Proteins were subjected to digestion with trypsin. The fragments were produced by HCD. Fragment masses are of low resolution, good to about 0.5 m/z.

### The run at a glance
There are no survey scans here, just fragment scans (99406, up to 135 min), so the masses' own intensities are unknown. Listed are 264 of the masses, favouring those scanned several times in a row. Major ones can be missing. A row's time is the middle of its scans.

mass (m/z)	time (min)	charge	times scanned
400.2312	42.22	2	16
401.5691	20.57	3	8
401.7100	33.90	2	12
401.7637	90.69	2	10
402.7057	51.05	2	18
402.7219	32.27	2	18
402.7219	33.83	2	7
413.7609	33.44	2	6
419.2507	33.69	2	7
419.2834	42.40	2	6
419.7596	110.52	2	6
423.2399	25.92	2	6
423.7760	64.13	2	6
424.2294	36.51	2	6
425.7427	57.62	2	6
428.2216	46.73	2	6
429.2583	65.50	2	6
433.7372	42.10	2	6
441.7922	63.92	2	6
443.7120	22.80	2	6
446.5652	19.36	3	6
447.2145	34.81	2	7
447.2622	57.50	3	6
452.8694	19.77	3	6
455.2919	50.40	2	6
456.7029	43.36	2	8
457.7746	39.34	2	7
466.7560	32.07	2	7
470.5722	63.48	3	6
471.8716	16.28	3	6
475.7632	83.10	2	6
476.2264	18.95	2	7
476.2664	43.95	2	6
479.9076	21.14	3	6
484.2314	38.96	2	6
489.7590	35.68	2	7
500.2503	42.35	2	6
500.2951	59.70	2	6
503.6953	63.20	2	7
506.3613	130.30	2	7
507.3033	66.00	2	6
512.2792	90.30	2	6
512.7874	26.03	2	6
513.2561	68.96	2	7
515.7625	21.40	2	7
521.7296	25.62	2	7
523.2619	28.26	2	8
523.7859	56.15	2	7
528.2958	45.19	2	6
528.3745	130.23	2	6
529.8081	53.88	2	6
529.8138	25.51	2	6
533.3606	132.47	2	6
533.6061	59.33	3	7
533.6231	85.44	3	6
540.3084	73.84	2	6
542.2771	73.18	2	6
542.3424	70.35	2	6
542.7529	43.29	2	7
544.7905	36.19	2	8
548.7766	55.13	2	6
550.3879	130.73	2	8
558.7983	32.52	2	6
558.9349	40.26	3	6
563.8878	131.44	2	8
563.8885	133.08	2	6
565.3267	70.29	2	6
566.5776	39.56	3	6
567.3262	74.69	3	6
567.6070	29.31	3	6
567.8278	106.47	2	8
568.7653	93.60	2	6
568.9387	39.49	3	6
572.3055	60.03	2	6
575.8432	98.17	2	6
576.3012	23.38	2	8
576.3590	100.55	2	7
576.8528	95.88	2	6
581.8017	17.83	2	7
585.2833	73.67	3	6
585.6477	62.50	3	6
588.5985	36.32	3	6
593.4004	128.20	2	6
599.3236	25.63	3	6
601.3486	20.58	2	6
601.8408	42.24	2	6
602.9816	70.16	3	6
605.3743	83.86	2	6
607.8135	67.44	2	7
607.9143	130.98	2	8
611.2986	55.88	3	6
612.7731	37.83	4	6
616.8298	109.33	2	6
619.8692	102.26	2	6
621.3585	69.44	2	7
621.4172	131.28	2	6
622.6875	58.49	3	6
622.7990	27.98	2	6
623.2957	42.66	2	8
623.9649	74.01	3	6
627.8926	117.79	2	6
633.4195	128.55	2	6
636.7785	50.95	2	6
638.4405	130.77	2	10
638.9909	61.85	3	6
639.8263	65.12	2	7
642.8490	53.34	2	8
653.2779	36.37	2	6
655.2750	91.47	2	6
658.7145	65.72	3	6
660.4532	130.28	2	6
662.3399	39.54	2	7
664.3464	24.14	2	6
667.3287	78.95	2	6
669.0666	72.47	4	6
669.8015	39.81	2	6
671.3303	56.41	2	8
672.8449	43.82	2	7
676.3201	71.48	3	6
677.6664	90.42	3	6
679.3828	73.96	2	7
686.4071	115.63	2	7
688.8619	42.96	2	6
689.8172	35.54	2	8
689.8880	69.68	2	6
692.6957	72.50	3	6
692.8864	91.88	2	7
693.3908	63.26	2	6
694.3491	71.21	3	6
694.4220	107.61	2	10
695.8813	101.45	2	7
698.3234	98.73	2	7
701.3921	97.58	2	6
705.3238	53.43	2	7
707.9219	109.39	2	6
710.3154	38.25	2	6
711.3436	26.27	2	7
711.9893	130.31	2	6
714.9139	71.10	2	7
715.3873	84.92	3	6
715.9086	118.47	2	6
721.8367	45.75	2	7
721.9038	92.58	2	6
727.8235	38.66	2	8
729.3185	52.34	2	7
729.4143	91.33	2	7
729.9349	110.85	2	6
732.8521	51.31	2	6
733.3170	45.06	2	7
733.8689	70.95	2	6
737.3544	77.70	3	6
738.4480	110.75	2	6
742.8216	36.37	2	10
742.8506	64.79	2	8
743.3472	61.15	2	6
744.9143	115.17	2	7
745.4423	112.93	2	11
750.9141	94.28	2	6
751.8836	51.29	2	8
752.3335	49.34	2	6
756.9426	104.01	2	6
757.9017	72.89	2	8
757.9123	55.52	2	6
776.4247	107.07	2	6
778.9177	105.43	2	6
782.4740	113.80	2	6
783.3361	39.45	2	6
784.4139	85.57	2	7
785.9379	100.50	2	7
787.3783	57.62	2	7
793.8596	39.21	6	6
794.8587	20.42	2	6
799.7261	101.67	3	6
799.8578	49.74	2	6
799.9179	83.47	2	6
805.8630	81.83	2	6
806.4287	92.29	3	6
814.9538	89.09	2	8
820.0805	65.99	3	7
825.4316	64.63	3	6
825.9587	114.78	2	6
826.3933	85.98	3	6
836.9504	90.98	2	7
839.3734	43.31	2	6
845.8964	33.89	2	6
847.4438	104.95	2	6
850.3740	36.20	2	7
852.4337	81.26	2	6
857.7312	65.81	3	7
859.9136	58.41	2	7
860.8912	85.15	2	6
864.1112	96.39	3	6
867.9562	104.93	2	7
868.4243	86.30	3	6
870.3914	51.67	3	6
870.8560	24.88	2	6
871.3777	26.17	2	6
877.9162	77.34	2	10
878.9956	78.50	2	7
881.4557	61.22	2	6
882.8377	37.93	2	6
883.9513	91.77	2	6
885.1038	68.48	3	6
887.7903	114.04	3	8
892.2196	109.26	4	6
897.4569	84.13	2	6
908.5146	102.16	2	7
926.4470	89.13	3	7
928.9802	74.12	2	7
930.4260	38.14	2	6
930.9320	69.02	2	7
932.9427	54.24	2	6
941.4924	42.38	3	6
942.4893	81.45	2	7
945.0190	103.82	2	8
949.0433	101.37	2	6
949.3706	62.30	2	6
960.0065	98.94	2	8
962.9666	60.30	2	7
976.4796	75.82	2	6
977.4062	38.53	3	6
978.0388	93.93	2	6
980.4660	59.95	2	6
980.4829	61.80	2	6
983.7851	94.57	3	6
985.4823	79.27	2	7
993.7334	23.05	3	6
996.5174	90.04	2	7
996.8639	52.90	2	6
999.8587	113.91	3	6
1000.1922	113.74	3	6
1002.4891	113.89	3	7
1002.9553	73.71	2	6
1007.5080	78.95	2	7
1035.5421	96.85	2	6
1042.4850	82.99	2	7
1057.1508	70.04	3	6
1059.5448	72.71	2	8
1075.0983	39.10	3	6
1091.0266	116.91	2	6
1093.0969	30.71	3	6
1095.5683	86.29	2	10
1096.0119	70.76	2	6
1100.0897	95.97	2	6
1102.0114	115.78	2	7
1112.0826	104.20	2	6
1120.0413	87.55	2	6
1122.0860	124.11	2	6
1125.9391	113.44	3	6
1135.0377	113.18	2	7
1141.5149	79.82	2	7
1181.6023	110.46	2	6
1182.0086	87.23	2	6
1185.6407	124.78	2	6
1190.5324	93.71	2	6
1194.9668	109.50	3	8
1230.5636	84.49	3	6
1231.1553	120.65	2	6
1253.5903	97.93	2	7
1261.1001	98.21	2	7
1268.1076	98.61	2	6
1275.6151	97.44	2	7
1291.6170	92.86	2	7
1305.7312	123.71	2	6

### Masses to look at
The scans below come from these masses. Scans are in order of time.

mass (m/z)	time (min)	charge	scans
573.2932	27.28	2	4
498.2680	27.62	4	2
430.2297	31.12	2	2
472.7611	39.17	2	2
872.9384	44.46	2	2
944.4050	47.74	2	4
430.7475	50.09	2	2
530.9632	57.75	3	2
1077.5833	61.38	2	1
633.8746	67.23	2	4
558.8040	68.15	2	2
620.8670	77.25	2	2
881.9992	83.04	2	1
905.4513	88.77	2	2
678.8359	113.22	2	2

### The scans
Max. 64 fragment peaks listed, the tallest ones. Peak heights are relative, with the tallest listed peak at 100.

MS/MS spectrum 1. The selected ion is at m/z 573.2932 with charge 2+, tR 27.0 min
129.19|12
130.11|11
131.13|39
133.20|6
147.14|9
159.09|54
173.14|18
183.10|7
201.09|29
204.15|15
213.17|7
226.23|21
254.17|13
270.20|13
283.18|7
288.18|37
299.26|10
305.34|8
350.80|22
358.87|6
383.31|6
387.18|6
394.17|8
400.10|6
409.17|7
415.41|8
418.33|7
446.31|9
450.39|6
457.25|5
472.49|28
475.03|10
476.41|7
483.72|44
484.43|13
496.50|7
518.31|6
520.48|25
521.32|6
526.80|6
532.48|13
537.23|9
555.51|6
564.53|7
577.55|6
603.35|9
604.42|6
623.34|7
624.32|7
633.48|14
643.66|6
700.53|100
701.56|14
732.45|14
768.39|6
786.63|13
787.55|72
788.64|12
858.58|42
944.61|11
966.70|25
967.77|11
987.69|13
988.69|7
Suggested sequence: SAEASPANLSAK
P(correct): 99%
What each peak is:
| m/z | ion |
|---|---|
| 129.19 | y1-H2O |
| 131.13 | a2 |
| 147.14 | y1 |
| 159.09 | b2 |
| 270.20 | b3-H2O |
| 288.18 | b3 |
| 305.34 | y3 |
| 350.80 | y7 2+ |
| 446.31 | b5 |
| 532.48 | y5 |
| 564.53 | parent-H2O 2+ |
| 603.35 | y6 |
| 700.53 | y7 |
| 701.56 | y7 13C |
| 787.55 | y8 |
| 788.64 | y8 13C |
| 858.58 | y9 |
| 987.69 | y10 |
| 988.69 | y10 13C |

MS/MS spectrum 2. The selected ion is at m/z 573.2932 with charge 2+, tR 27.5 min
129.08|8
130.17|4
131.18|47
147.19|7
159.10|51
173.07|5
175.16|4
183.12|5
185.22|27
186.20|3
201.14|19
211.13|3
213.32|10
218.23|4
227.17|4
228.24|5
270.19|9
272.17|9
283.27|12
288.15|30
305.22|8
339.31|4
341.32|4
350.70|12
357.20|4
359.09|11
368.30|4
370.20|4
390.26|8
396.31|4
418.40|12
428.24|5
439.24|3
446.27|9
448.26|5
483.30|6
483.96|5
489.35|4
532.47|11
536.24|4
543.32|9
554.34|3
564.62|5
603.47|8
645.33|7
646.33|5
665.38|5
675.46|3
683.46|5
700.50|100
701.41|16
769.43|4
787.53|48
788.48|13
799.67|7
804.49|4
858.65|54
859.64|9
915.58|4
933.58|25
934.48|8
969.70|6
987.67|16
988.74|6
The same precursor as scan 1. The peaks in common include scan 1's y3, y5, y6, y7, y7 2+, y8, y9 and y10.
Suggested sequence: SAEASPANLSAK
P(correct): 99%
What each peak is:
| m/z | ion |
|---|---|
| 131.18 | a2 |
| 147.19 | y1 |
| 159.10 | b2 |
| 201.14 | y2-NH3 |
| 218.23 | y2 |
| 270.19 | b3-H2O |
| 288.15 | b3 |
| 305.22 | y3 |
| 341.32 | b4-H2O |
| 350.70 | y7 2+ |
| 359.09 | b4 |
| 418.40 | y4 |
| 428.24 | b5-H2O |
| 446.27 | b5 |
| 532.47 | y5 |
| 543.32 | b6 |
| 603.47 | y6 |
| 683.46 | y7-NH3 |
| 700.50 | y7 |
| 701.41 | y7 13C |
| 769.43 | y8-H2O |
| 787.53 | y8 |
| 788.48 | y8 13C |
| 858.65 | y9 |
| 859.64 | y9 13C |
| 969.70 | y10-H2O |
| 987.67 | y10 |
| 988.74 | y10 13C |

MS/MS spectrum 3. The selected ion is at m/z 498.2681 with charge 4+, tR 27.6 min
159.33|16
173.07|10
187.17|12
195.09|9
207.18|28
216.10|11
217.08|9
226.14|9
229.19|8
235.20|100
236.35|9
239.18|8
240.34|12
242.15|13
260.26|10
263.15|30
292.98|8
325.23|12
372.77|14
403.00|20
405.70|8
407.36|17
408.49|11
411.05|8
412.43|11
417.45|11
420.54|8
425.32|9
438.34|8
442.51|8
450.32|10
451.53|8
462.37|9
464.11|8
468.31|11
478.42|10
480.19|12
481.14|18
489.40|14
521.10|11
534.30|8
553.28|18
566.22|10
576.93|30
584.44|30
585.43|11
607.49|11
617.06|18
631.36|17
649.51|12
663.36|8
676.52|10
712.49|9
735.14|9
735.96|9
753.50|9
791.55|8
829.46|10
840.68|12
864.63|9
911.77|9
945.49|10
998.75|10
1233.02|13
Suggested sequence: VYAGETHPHSAQKPQVLK
P(correct): 99%
What each peak is:
| m/z | ion |
|---|---|
| 235.20 | a2 |
| 260.26 | y2 |
| 263.15 | b2 |
| 292.98 | y5 2+ |
| 534.30 | y14 3+ |
| 553.28 | y15 3+ |
| 576.93 | y16 3+ |
| 584.44 | y5 |
| 585.43 | y5 13C |
| 617.06 | y11 2+ |
| 712.49 | y6 |
| 840.68 | y7 |
| 864.63 | y16 2+ |
| 911.77 | y8 |
| 998.75 | y9 |

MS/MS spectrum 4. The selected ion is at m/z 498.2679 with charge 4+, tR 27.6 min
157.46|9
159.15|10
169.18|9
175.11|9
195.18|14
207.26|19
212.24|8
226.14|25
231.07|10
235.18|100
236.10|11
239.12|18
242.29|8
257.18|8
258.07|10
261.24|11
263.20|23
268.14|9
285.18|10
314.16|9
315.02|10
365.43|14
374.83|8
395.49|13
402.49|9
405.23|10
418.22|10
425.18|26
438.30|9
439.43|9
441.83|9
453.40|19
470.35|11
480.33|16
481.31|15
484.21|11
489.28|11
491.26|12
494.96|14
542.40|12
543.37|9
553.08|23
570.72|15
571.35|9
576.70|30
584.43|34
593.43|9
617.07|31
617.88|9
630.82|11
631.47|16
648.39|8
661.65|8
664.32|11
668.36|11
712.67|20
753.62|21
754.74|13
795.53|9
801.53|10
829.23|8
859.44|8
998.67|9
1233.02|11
The same precursor as scan 3 and at about the same time. Recurring here: scan 3's b2, y5, y6, y9 and y11 2+.
Suggested sequence: VYAGETHPHSAQKPQVLK
P(correct): 90%
What each peak is:
| m/z | ion |
|---|---|
| 235.18 | a2 |
| 242.29 | y2-H2O |
| 263.20 | b2 |
| 470.35 | y4-NH3 |
| 584.43 | y5 |
| 617.07 | y11 2+ |
| 712.67 | y6 |
| 829.23 | y15 2+ |
| 998.67 | y9 |

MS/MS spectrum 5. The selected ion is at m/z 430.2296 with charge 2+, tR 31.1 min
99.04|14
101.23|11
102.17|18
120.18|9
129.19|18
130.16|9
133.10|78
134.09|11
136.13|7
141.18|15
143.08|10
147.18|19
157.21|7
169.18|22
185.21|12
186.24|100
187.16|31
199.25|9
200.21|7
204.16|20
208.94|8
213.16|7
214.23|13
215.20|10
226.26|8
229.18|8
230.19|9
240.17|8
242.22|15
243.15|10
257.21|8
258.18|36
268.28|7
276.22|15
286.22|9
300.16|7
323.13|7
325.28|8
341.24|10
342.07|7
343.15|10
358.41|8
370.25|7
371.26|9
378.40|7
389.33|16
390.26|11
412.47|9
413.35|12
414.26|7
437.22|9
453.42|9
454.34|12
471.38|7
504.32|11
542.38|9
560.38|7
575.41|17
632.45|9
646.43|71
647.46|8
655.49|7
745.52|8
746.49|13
Suggested sequence: NVAADLEK
P(correct): 99%
What each peak is:
| m/z | ion |
|---|---|
| 129.19 | y1-H2O |
| 147.18 | y1 |
| 186.24 | a2 |
| 214.23 | b2 |
| 257.21 | a3 |
| 258.18 | y2-H2O |
| 268.28 | b3-NH3 |
| 276.22 | y2 |
| 389.33 | y3 |
| 454.34 | b5-NH3 |
| 471.38 | b5 |
| 504.32 | y4 |
| 575.41 | y5 |
| 646.43 | y6 |
| 647.46 | y6 13C |
| 745.52 | y7 |

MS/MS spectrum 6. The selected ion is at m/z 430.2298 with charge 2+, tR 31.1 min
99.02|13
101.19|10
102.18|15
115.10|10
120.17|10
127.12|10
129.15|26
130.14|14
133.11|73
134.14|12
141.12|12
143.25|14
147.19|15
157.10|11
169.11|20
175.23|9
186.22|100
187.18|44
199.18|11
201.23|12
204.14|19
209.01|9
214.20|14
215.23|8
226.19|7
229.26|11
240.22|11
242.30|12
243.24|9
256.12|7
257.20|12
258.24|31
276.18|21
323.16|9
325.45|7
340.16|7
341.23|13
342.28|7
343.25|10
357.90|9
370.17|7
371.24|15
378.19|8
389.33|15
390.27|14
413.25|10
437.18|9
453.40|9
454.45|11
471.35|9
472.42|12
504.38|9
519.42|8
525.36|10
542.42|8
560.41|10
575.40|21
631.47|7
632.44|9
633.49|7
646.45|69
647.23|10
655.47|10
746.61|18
Same precursor as scan 5 and at about the same time. Shared peaks include that scan's b2, b5, y1, y2, y3, y4, y5 and y6.
Suggested sequence: NVAADLEK
P(correct): 99%
What each peak is:
| m/z | ion |
|---|---|
| 129.15 | y1-H2O |
| 147.19 | y1 |
| 186.22 | a2 |
| 214.20 | b2 |
| 257.20 | a3 |
| 258.24 | y2-H2O |
| 276.18 | y2 |
| 389.33 | y3 |
| 471.35 | b5 |
| 504.38 | y4 |
| 575.40 | y5 |
| 646.45 | y6 |

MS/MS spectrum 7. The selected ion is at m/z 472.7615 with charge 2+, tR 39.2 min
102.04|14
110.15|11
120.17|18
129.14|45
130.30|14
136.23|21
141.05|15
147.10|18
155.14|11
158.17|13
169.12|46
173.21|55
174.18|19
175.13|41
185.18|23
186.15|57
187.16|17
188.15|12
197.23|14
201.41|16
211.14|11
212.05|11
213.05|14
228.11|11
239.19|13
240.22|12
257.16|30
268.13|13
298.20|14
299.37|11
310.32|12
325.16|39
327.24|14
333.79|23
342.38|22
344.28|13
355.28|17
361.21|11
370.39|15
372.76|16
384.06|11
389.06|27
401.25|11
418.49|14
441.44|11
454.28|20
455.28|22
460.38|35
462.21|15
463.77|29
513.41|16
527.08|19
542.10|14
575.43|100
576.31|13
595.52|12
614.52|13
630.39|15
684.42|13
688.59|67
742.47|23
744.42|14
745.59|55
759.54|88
Suggested sequence: AGAGLLTGER
P(correct): 95%
What each peak is:
| m/z | ion |
|---|---|
| 129.14 | b2 |
| 158.17 | y1-NH3 |
| 175.13 | y1 |
| 239.19 | b4-H2O |
| 257.16 | b4 |
| 344.28 | y3-NH3 |
| 361.21 | y3 |
| 370.39 | b5 |
| 462.21 | y4 |
| 463.77 | parent-H2O 2+ |
| 575.43 | y5 |
| 576.31 | y5 13C |
| 688.59 | y6 |
| 745.59 | y7 |

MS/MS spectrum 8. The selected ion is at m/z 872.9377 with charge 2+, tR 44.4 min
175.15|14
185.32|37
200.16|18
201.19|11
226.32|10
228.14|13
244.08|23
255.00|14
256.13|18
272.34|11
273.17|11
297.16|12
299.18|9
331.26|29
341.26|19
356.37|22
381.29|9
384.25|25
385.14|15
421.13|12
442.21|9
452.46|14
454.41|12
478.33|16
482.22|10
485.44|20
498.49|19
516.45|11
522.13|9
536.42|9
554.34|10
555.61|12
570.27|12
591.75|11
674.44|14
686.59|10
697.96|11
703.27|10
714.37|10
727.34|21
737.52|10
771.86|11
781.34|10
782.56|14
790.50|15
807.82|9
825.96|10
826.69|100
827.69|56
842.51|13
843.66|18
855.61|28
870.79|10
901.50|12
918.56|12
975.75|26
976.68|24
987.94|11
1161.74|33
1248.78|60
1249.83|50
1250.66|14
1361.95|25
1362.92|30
Suggested sequence: ALAQLSGEGQSTEAASPK
P(correct): 99%
What each peak is:
| m/z | ion |
|---|---|
| 185.32 | b2 |
| 226.32 | y2-H2O |
| 256.13 | b3 |
| 331.26 | y3 |
| 356.37 | a4 |
| 384.25 | b4 |
| 686.59 | y7-NH3 |
| 781.34 | y16 2+ |
| 790.50 | y8 |
| 918.56 | y9 |
| 975.75 | y10 |
| 1161.74 | y12 |
| 1248.78 | y13 |
| 1249.83 | y13 13C |
| 1361.95 | y14 |

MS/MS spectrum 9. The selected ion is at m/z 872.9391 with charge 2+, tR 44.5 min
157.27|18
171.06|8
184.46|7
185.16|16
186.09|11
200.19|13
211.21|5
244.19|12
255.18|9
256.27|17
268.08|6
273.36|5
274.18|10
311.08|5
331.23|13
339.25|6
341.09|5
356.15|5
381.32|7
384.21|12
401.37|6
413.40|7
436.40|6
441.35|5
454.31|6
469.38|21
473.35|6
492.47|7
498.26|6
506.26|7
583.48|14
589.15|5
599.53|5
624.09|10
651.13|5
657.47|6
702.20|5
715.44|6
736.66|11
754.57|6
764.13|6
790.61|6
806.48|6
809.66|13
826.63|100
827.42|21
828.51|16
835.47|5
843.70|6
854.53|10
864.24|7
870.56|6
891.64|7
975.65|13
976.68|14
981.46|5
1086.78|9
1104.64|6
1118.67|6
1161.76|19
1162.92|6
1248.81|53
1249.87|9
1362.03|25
Same precursor as scan 8 and at about the same time. The peaks in common include scan 8's b2, b3, b4, y3, y8, y10, y12 and y13.
Suggested sequence: ALAQLSGEGQSTEAASPK
P(correct): 99%
What each peak is:
| m/z | ion |
|---|---|
| 157.27 | a2 |
| 185.16 | b2 |
| 244.19 | y2 |
| 256.27 | b3 |
| 331.23 | y3 |
| 356.15 | a4 |
| 384.21 | b4 |
| 469.38 | a5 |
| 473.35 | y5 |
| 736.66 | y15-H2O 2+ |
| 790.61 | y8 |
| 809.66 | b9-H2O |
| 975.65 | y10 |
| 1104.64 | y11 |
| 1161.76 | y12 |
| 1162.92 | y12 13C |
| 1248.81 | y13 |
| 1249.87 | y13 13C |

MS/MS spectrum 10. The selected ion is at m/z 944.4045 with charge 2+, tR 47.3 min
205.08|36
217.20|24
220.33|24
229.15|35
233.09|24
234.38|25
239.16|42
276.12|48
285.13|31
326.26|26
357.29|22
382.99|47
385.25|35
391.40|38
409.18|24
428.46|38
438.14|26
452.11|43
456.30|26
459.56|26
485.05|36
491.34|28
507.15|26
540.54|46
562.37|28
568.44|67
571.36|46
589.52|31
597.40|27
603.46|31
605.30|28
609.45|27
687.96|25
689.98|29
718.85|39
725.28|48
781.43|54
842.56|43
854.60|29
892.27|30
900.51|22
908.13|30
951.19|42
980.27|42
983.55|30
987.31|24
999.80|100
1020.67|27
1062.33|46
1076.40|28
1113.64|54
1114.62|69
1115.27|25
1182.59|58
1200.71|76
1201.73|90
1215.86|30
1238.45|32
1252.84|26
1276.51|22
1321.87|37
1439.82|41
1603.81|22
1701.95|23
Suggested sequence: VSVESDASDGGC[Carbamidomethyl]GVYETR
P(correct): 90%
What each peak is:
| m/z | ion |
|---|---|
| 276.12 | y2 |
| 568.44 | y4 |
| 1113.64 | y10 |
| 1200.71 | y11 |
| 1701.95 | y16 |

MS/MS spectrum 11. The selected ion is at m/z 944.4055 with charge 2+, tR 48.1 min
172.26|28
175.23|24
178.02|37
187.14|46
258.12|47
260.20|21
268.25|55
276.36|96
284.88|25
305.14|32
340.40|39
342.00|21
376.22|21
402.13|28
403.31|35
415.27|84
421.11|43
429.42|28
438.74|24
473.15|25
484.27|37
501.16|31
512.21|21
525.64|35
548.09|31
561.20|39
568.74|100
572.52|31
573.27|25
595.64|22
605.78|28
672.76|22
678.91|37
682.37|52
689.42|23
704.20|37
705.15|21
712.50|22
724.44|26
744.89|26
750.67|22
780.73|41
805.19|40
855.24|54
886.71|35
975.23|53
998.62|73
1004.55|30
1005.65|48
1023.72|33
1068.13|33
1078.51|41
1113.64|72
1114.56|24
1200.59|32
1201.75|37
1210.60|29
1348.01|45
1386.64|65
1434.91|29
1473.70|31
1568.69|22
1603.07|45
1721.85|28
Same precursor as scan 10. Shared peaks include that scan's y2, y10 and y11.
Suggested sequence: VSVESDASDGGC[Carbamidomethyl]GVYETR
P(correct): 99%
What each peak is:
| m/z | ion |
|---|---|
| 175.23 | y1 |
| 187.14 | b2 |
| 268.25 | b3-H2O |
| 276.36 | y2 |
| 415.27 | b4 |
| 484.27 | b5-H2O |
| 724.44 | y6 |
| 998.62 | y9 |
| 1004.55 | b11 |
| 1113.64 | y10 |
| 1114.56 | y10 13C |
| 1200.59 | y11 |
| 1386.64 | y13 |
| 1473.70 | y14 |
| 1603.07 | y15 |

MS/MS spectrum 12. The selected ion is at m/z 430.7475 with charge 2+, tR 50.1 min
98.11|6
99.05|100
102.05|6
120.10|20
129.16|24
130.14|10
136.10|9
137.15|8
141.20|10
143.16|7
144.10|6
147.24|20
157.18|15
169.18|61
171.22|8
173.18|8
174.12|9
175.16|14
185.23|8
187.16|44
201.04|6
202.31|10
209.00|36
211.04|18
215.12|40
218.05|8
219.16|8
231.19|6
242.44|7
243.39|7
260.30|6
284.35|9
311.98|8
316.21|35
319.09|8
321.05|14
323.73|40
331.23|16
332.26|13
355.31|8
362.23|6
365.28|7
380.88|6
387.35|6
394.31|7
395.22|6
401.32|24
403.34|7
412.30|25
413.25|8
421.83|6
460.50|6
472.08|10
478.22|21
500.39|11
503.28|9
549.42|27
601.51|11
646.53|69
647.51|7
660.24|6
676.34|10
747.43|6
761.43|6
Suggested sequence: VDPAFLAK
P(correct): 99%
What each peak is:
| m/z | ion |
|---|---|
| 120.10 | Imm-F |
| 129.16 | y1-H2O |
| 147.24 | y1 |
| 187.16 | a2 |
| 215.12 | b2 |
| 218.05 | y2 |
| 284.35 | a3 |
| 311.98 | b3 |
| 323.73 | y6 2+ |
| 331.23 | y3 |
| 355.31 | a4 |
| 365.28 | b4-H2O |
| 421.83 | parent-H2O 2+ |
| 478.22 | y4 |
| 549.42 | y5 |
| 646.53 | y6 |
| 647.51 | y6 13C |
| 761.43 | y7 |

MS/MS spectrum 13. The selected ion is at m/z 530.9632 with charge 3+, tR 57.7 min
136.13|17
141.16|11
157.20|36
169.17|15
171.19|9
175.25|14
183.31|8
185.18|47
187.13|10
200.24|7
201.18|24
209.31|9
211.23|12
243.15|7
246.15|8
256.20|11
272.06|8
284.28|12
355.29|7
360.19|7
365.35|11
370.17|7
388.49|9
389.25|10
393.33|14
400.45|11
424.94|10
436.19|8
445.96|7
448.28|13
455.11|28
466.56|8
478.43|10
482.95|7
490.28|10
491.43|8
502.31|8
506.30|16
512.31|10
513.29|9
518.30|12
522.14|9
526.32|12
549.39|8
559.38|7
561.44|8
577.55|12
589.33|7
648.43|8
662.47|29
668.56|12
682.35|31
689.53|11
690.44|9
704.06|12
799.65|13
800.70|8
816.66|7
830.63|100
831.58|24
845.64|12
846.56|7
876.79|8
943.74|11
Suggested sequence: LAAPSAHLPAPVQYR
P(correct): 99%
What each peak is:
| m/z | ion |
|---|---|
| 136.13 | Imm-Y |
| 157.20 | a2 or y1-H2O |
| 175.25 | y1 |
| 185.18 | b2 |
| 256.20 | b3 |
| 448.28 | y3-H2O |
| 466.56 | y3 |
| 648.43 | b7 |
| 662.47 | y5 |
| 668.56 | y12 2+ |
| 704.06 | y13 2+ |
| 830.63 | y7 |
| 831.58 | y7 13C |
| 943.74 | y8 |

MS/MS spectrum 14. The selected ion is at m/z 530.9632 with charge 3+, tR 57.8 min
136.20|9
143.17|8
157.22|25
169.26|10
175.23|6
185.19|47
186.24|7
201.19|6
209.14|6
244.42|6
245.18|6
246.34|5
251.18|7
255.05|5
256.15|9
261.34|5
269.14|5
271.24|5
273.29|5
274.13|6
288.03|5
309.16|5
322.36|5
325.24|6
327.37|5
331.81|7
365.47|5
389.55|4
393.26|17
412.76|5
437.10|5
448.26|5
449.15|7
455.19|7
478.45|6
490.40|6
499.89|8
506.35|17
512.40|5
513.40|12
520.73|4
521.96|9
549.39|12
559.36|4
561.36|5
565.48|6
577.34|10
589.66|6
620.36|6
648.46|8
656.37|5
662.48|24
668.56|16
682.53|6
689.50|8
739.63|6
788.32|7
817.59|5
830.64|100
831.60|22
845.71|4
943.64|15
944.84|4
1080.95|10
Same precursor as scan 13 and at about the same time. Shared peaks include that scan's b2, b7, y1, y5, y7, y8 and y12 2+.
Suggested sequence: LAAPSAHLPAPVQYR
P(correct): 99%
What each peak is:
| m/z | ion |
|---|---|
| 136.20 | Imm-Y |
| 157.22 | a2 or y1-H2O |
| 175.23 | y1 |
| 185.19 | b2 |
| 256.15 | b3 or b6 2+ |
| 331.81 | y5 2+ |
| 565.48 | y4 |
| 648.46 | b7 |
| 662.48 | y5 |
| 668.56 | y12 2+ |
| 739.63 | y14 2+ |
| 830.64 | y7 |
| 831.60 | y7 13C |
| 943.64 | y8 |

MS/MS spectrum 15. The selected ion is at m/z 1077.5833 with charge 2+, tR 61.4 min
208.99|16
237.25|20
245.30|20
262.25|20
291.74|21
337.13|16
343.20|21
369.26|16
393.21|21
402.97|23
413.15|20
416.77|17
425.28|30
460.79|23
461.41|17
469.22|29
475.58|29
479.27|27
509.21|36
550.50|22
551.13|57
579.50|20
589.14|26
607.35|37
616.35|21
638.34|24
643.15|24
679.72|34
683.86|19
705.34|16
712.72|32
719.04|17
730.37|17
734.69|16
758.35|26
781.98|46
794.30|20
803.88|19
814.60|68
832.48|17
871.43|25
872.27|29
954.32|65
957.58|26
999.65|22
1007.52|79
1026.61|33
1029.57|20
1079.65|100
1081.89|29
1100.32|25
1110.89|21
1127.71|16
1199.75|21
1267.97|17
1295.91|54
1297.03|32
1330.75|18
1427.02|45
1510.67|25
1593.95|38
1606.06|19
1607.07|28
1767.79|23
Suggested sequence: no confident match

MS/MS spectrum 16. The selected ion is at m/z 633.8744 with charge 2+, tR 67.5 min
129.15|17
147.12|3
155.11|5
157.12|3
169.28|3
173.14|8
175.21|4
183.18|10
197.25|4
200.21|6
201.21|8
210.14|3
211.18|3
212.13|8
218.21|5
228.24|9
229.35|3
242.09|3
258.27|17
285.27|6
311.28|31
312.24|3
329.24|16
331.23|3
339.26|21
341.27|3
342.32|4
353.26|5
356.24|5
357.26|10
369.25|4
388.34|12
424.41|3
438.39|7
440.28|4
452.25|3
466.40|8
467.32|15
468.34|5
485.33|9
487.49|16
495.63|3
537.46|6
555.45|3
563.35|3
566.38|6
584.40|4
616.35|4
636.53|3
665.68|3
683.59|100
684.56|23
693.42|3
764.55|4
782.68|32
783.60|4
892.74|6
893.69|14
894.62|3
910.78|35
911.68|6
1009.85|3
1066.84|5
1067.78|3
Suggested sequence: EAGVQVPVVGLAK
P(correct): 99%
What each peak is:
| m/z | ion |
|---|---|
| 129.15 | y1-H2O |
| 147.12 | y1 |
| 173.14 | a2 |
| 183.18 | b2-H2O |
| 200.21 | y2-H2O |
| 218.21 | y2 |
| 258.27 | b3 |
| 329.24 | a4 |
| 331.23 | y3 |
| 339.26 | b4-H2O |
| 342.32 | y7 2+ |
| 357.26 | b4 |
| 388.34 | y4 |
| 467.32 | b5-H2O |
| 485.33 | b5 |
| 487.49 | y5 |
| 566.38 | b6-H2O |
| 584.40 | b6 |
| 683.59 | y7 |
| 684.56 | y7 13C |
| 782.68 | y8 |
| 783.60 | y8 13C |
| 892.74 | y9-H2O |
| 893.69 | y9-NH3 |
| 894.62 | y9-NH3 13C |
| 910.78 | y9 |
| 911.68 | y9 13C |
| 1009.85 | y10 |
| 1066.84 | y11 |
| 1067.78 | y11 13C |

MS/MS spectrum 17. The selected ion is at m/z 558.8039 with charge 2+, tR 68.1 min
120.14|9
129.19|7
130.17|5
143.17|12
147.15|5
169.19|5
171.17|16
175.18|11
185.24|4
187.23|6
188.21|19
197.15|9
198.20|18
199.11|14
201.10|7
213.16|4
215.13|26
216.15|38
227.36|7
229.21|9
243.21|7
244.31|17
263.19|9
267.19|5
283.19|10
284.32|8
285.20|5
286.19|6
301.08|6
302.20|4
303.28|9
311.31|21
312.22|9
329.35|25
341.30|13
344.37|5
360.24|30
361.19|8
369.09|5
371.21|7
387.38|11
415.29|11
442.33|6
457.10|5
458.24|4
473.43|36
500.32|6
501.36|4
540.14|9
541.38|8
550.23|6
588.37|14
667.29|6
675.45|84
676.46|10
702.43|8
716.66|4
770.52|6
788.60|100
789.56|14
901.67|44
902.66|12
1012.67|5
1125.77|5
Suggested sequence: NTLLSDLGGAR
P(correct): 99%
What each peak is:
| m/z | ion |
|---|---|
| 175.18 | y1 |
| 188.21 | a2 |
| 198.20 | b2-H2O |
| 216.15 | b2 |
| 229.21 | y2-NH3 |
| 303.28 | y3 |
| 311.31 | b3-H2O |
| 329.35 | b3 |
| 360.24 | y4 |
| 361.19 | y4 13C |
| 442.33 | b4 |
| 473.43 | y5 |
| 588.37 | y6 |
| 675.45 | y7 |
| 676.46 | y7 13C |
| 770.52 | y8-H2O |
| 788.60 | y8 |
| 789.56 | y8 13C |
| 901.67 | y9 |
| 902.66 | y9 13C |

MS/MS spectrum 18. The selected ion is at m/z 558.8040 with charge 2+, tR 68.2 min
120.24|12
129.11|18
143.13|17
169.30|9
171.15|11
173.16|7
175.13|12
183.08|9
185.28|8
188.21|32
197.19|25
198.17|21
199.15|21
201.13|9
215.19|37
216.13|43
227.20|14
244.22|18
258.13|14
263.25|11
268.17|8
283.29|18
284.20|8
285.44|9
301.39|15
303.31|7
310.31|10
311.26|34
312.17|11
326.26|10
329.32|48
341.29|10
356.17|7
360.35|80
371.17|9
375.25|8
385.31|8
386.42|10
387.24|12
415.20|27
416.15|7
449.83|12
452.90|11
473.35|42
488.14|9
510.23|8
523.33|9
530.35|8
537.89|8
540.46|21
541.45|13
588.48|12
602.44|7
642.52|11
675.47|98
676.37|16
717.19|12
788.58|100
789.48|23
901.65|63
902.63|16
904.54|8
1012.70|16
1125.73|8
The same precursor as scan 17 and at about the same time. Shared peaks include scan 17's y1, y3, y4, y5, y6, y7, y8 and y9.
Suggested sequence: NTLLSDLGGAR
P(correct): 99%
What each peak is:
| m/z | ion |
|---|---|
| 175.13 | y1 |
| 188.21 | a2 |
| 199.15 | b2-NH3 |
| 216.13 | b2 |
| 301.39 | a3 |
| 303.31 | y3 |
| 311.26 | b3-H2O |
| 329.32 | b3 |
| 360.35 | y4 |
| 473.35 | y5 |
| 588.48 | y6 |
| 675.47 | y7 |
| 676.37 | y7 13C |
| 788.58 | y8 |
| 789.48 | y8 13C |
| 901.65 | y9 |
| 902.63 | y9 13C |

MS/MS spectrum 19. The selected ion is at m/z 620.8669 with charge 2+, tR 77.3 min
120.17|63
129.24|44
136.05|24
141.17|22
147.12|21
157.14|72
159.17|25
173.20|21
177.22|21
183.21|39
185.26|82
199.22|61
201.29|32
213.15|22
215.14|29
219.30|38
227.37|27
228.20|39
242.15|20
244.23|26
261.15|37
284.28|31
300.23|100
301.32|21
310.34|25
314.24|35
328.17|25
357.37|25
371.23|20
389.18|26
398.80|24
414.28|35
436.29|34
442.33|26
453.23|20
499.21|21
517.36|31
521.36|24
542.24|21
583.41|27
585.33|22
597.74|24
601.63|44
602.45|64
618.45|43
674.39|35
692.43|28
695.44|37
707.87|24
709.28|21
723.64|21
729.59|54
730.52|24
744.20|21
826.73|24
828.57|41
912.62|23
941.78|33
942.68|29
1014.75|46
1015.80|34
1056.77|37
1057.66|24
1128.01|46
Suggested sequence: IADLVQLVQNK
P(correct): 99%
What each peak is:
| m/z | ion |
|---|---|
| 129.24 | y1-H2O |
| 147.12 | y1 |
| 157.14 | a2 |
| 185.26 | b2 |
| 244.23 | y2-NH3 |
| 261.15 | y2 |
| 300.23 | b3 |
| 371.23 | y3-H2O |
| 389.18 | y3 |
| 601.63 | y5 |
| 729.59 | y6 |
| 730.52 | y6 13C |
| 828.57 | y7 |
| 941.78 | y8 |
| 1056.77 | y9 |
| 1057.66 | y9 13C |
| 1128.01 | y10 |

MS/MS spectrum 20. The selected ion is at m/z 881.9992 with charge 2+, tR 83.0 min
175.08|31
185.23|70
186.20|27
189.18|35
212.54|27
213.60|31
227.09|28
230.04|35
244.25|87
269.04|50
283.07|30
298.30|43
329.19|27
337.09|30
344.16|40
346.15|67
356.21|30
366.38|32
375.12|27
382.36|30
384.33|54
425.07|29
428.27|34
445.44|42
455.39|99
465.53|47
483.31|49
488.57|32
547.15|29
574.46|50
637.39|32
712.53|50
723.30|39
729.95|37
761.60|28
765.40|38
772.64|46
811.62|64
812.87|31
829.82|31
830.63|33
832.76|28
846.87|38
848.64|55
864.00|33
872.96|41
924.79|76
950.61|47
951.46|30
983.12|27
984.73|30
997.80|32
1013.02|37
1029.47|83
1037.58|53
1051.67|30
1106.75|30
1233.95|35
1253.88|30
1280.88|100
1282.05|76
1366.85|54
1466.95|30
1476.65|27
Suggested sequence: TPGGAVPGQMQAVVLLPK
P(correct): 30%
What each peak is:
| m/z | ion |
|---|---|
| 227.09 | y2-NH3 |
| 244.25 | y2 |
| 384.33 | b5 |
| 483.31 | b6 |
| 637.39 | b8 |
| 765.40 | b9 |
| 872.96 | parent-H2O 2+ |
| 1280.88 | y12 |
| 1282.05 | y12 13C |

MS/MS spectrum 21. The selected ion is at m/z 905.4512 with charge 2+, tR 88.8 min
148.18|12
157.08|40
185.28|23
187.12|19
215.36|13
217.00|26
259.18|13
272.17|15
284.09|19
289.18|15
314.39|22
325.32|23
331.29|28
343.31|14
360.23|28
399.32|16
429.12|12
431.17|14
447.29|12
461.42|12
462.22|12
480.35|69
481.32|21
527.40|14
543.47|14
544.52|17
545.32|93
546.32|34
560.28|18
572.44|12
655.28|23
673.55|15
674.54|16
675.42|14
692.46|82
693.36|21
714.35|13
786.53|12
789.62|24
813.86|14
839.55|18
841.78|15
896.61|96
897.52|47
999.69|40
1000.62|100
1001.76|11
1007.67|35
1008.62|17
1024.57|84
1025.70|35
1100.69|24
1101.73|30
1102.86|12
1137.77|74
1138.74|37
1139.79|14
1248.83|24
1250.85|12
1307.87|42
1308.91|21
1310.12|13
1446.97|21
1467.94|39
Suggested sequence: ITQC[Carbamidomethyl]GLIQGFPDGTFR
P(correct): 99%
What each peak is:
| m/z | ion |
|---|---|
| 215.36 | b2 |
| 325.32 | b3-H2O |
| 343.31 | b3 |
| 480.35 | y4 |
| 481.32 | y4 13C |
| 543.47 | b5-NH3 |
| 560.28 | b5 |
| 673.55 | b6 |
| 674.54 | y6-H2O |
| 692.46 | y6 |
| 693.36 | y6 13C |
| 786.53 | b7 |
| 839.55 | y7 |
| 1024.57 | y9 |
| 1025.70 | y9 13C |
| 1100.69 | b10-H2O |
| 1101.73 | b10-NH3 |
| 1102.86 | b10-NH3 13C |
| 1137.77 | y10 |
| 1138.74 | y10 13C |
| 1250.85 | y11 |
| 1307.87 | y12 |
| 1308.91 | y12 13C |
| 1467.94 | y13 |

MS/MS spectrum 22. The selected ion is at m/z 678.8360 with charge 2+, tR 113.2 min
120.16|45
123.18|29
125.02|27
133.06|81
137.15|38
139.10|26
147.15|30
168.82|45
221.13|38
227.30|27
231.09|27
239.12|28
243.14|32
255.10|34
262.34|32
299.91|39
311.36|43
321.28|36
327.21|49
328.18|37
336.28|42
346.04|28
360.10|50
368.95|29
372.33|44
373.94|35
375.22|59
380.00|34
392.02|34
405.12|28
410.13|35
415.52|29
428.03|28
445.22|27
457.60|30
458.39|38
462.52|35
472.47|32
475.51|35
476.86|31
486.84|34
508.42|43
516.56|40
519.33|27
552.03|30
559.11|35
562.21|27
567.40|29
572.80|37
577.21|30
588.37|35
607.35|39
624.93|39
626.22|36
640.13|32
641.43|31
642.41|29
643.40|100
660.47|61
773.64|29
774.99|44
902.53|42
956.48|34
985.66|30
Suggested sequence: unidentified

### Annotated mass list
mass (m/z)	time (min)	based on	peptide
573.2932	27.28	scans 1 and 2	SAEASPANLSAK
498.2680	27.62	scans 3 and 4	VYAGETHPHSAQKPQVLK
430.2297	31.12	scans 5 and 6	NVAADLEK
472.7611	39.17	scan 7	AGAGLLTGER
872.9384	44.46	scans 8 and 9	ALAQLSGEGQSTEAASPK
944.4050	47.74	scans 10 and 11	VSVESDASDGGC[Carbamidomethyl]GVYETR
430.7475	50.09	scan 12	VDPAFLAK
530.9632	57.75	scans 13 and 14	LAAPSAHLPAPVQYR
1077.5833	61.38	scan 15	not assigned
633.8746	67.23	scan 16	EAGVQVPVVGLAK
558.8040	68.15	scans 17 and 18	NTLLSDLGGAR
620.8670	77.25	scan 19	IADLVQLVQNK
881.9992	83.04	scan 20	TPGGAVPGQMQAVVLLPK (only a guess)
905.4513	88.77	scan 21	ITQC[Carbamidomethyl]GLIQGFPDGTFR
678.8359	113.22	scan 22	not assigned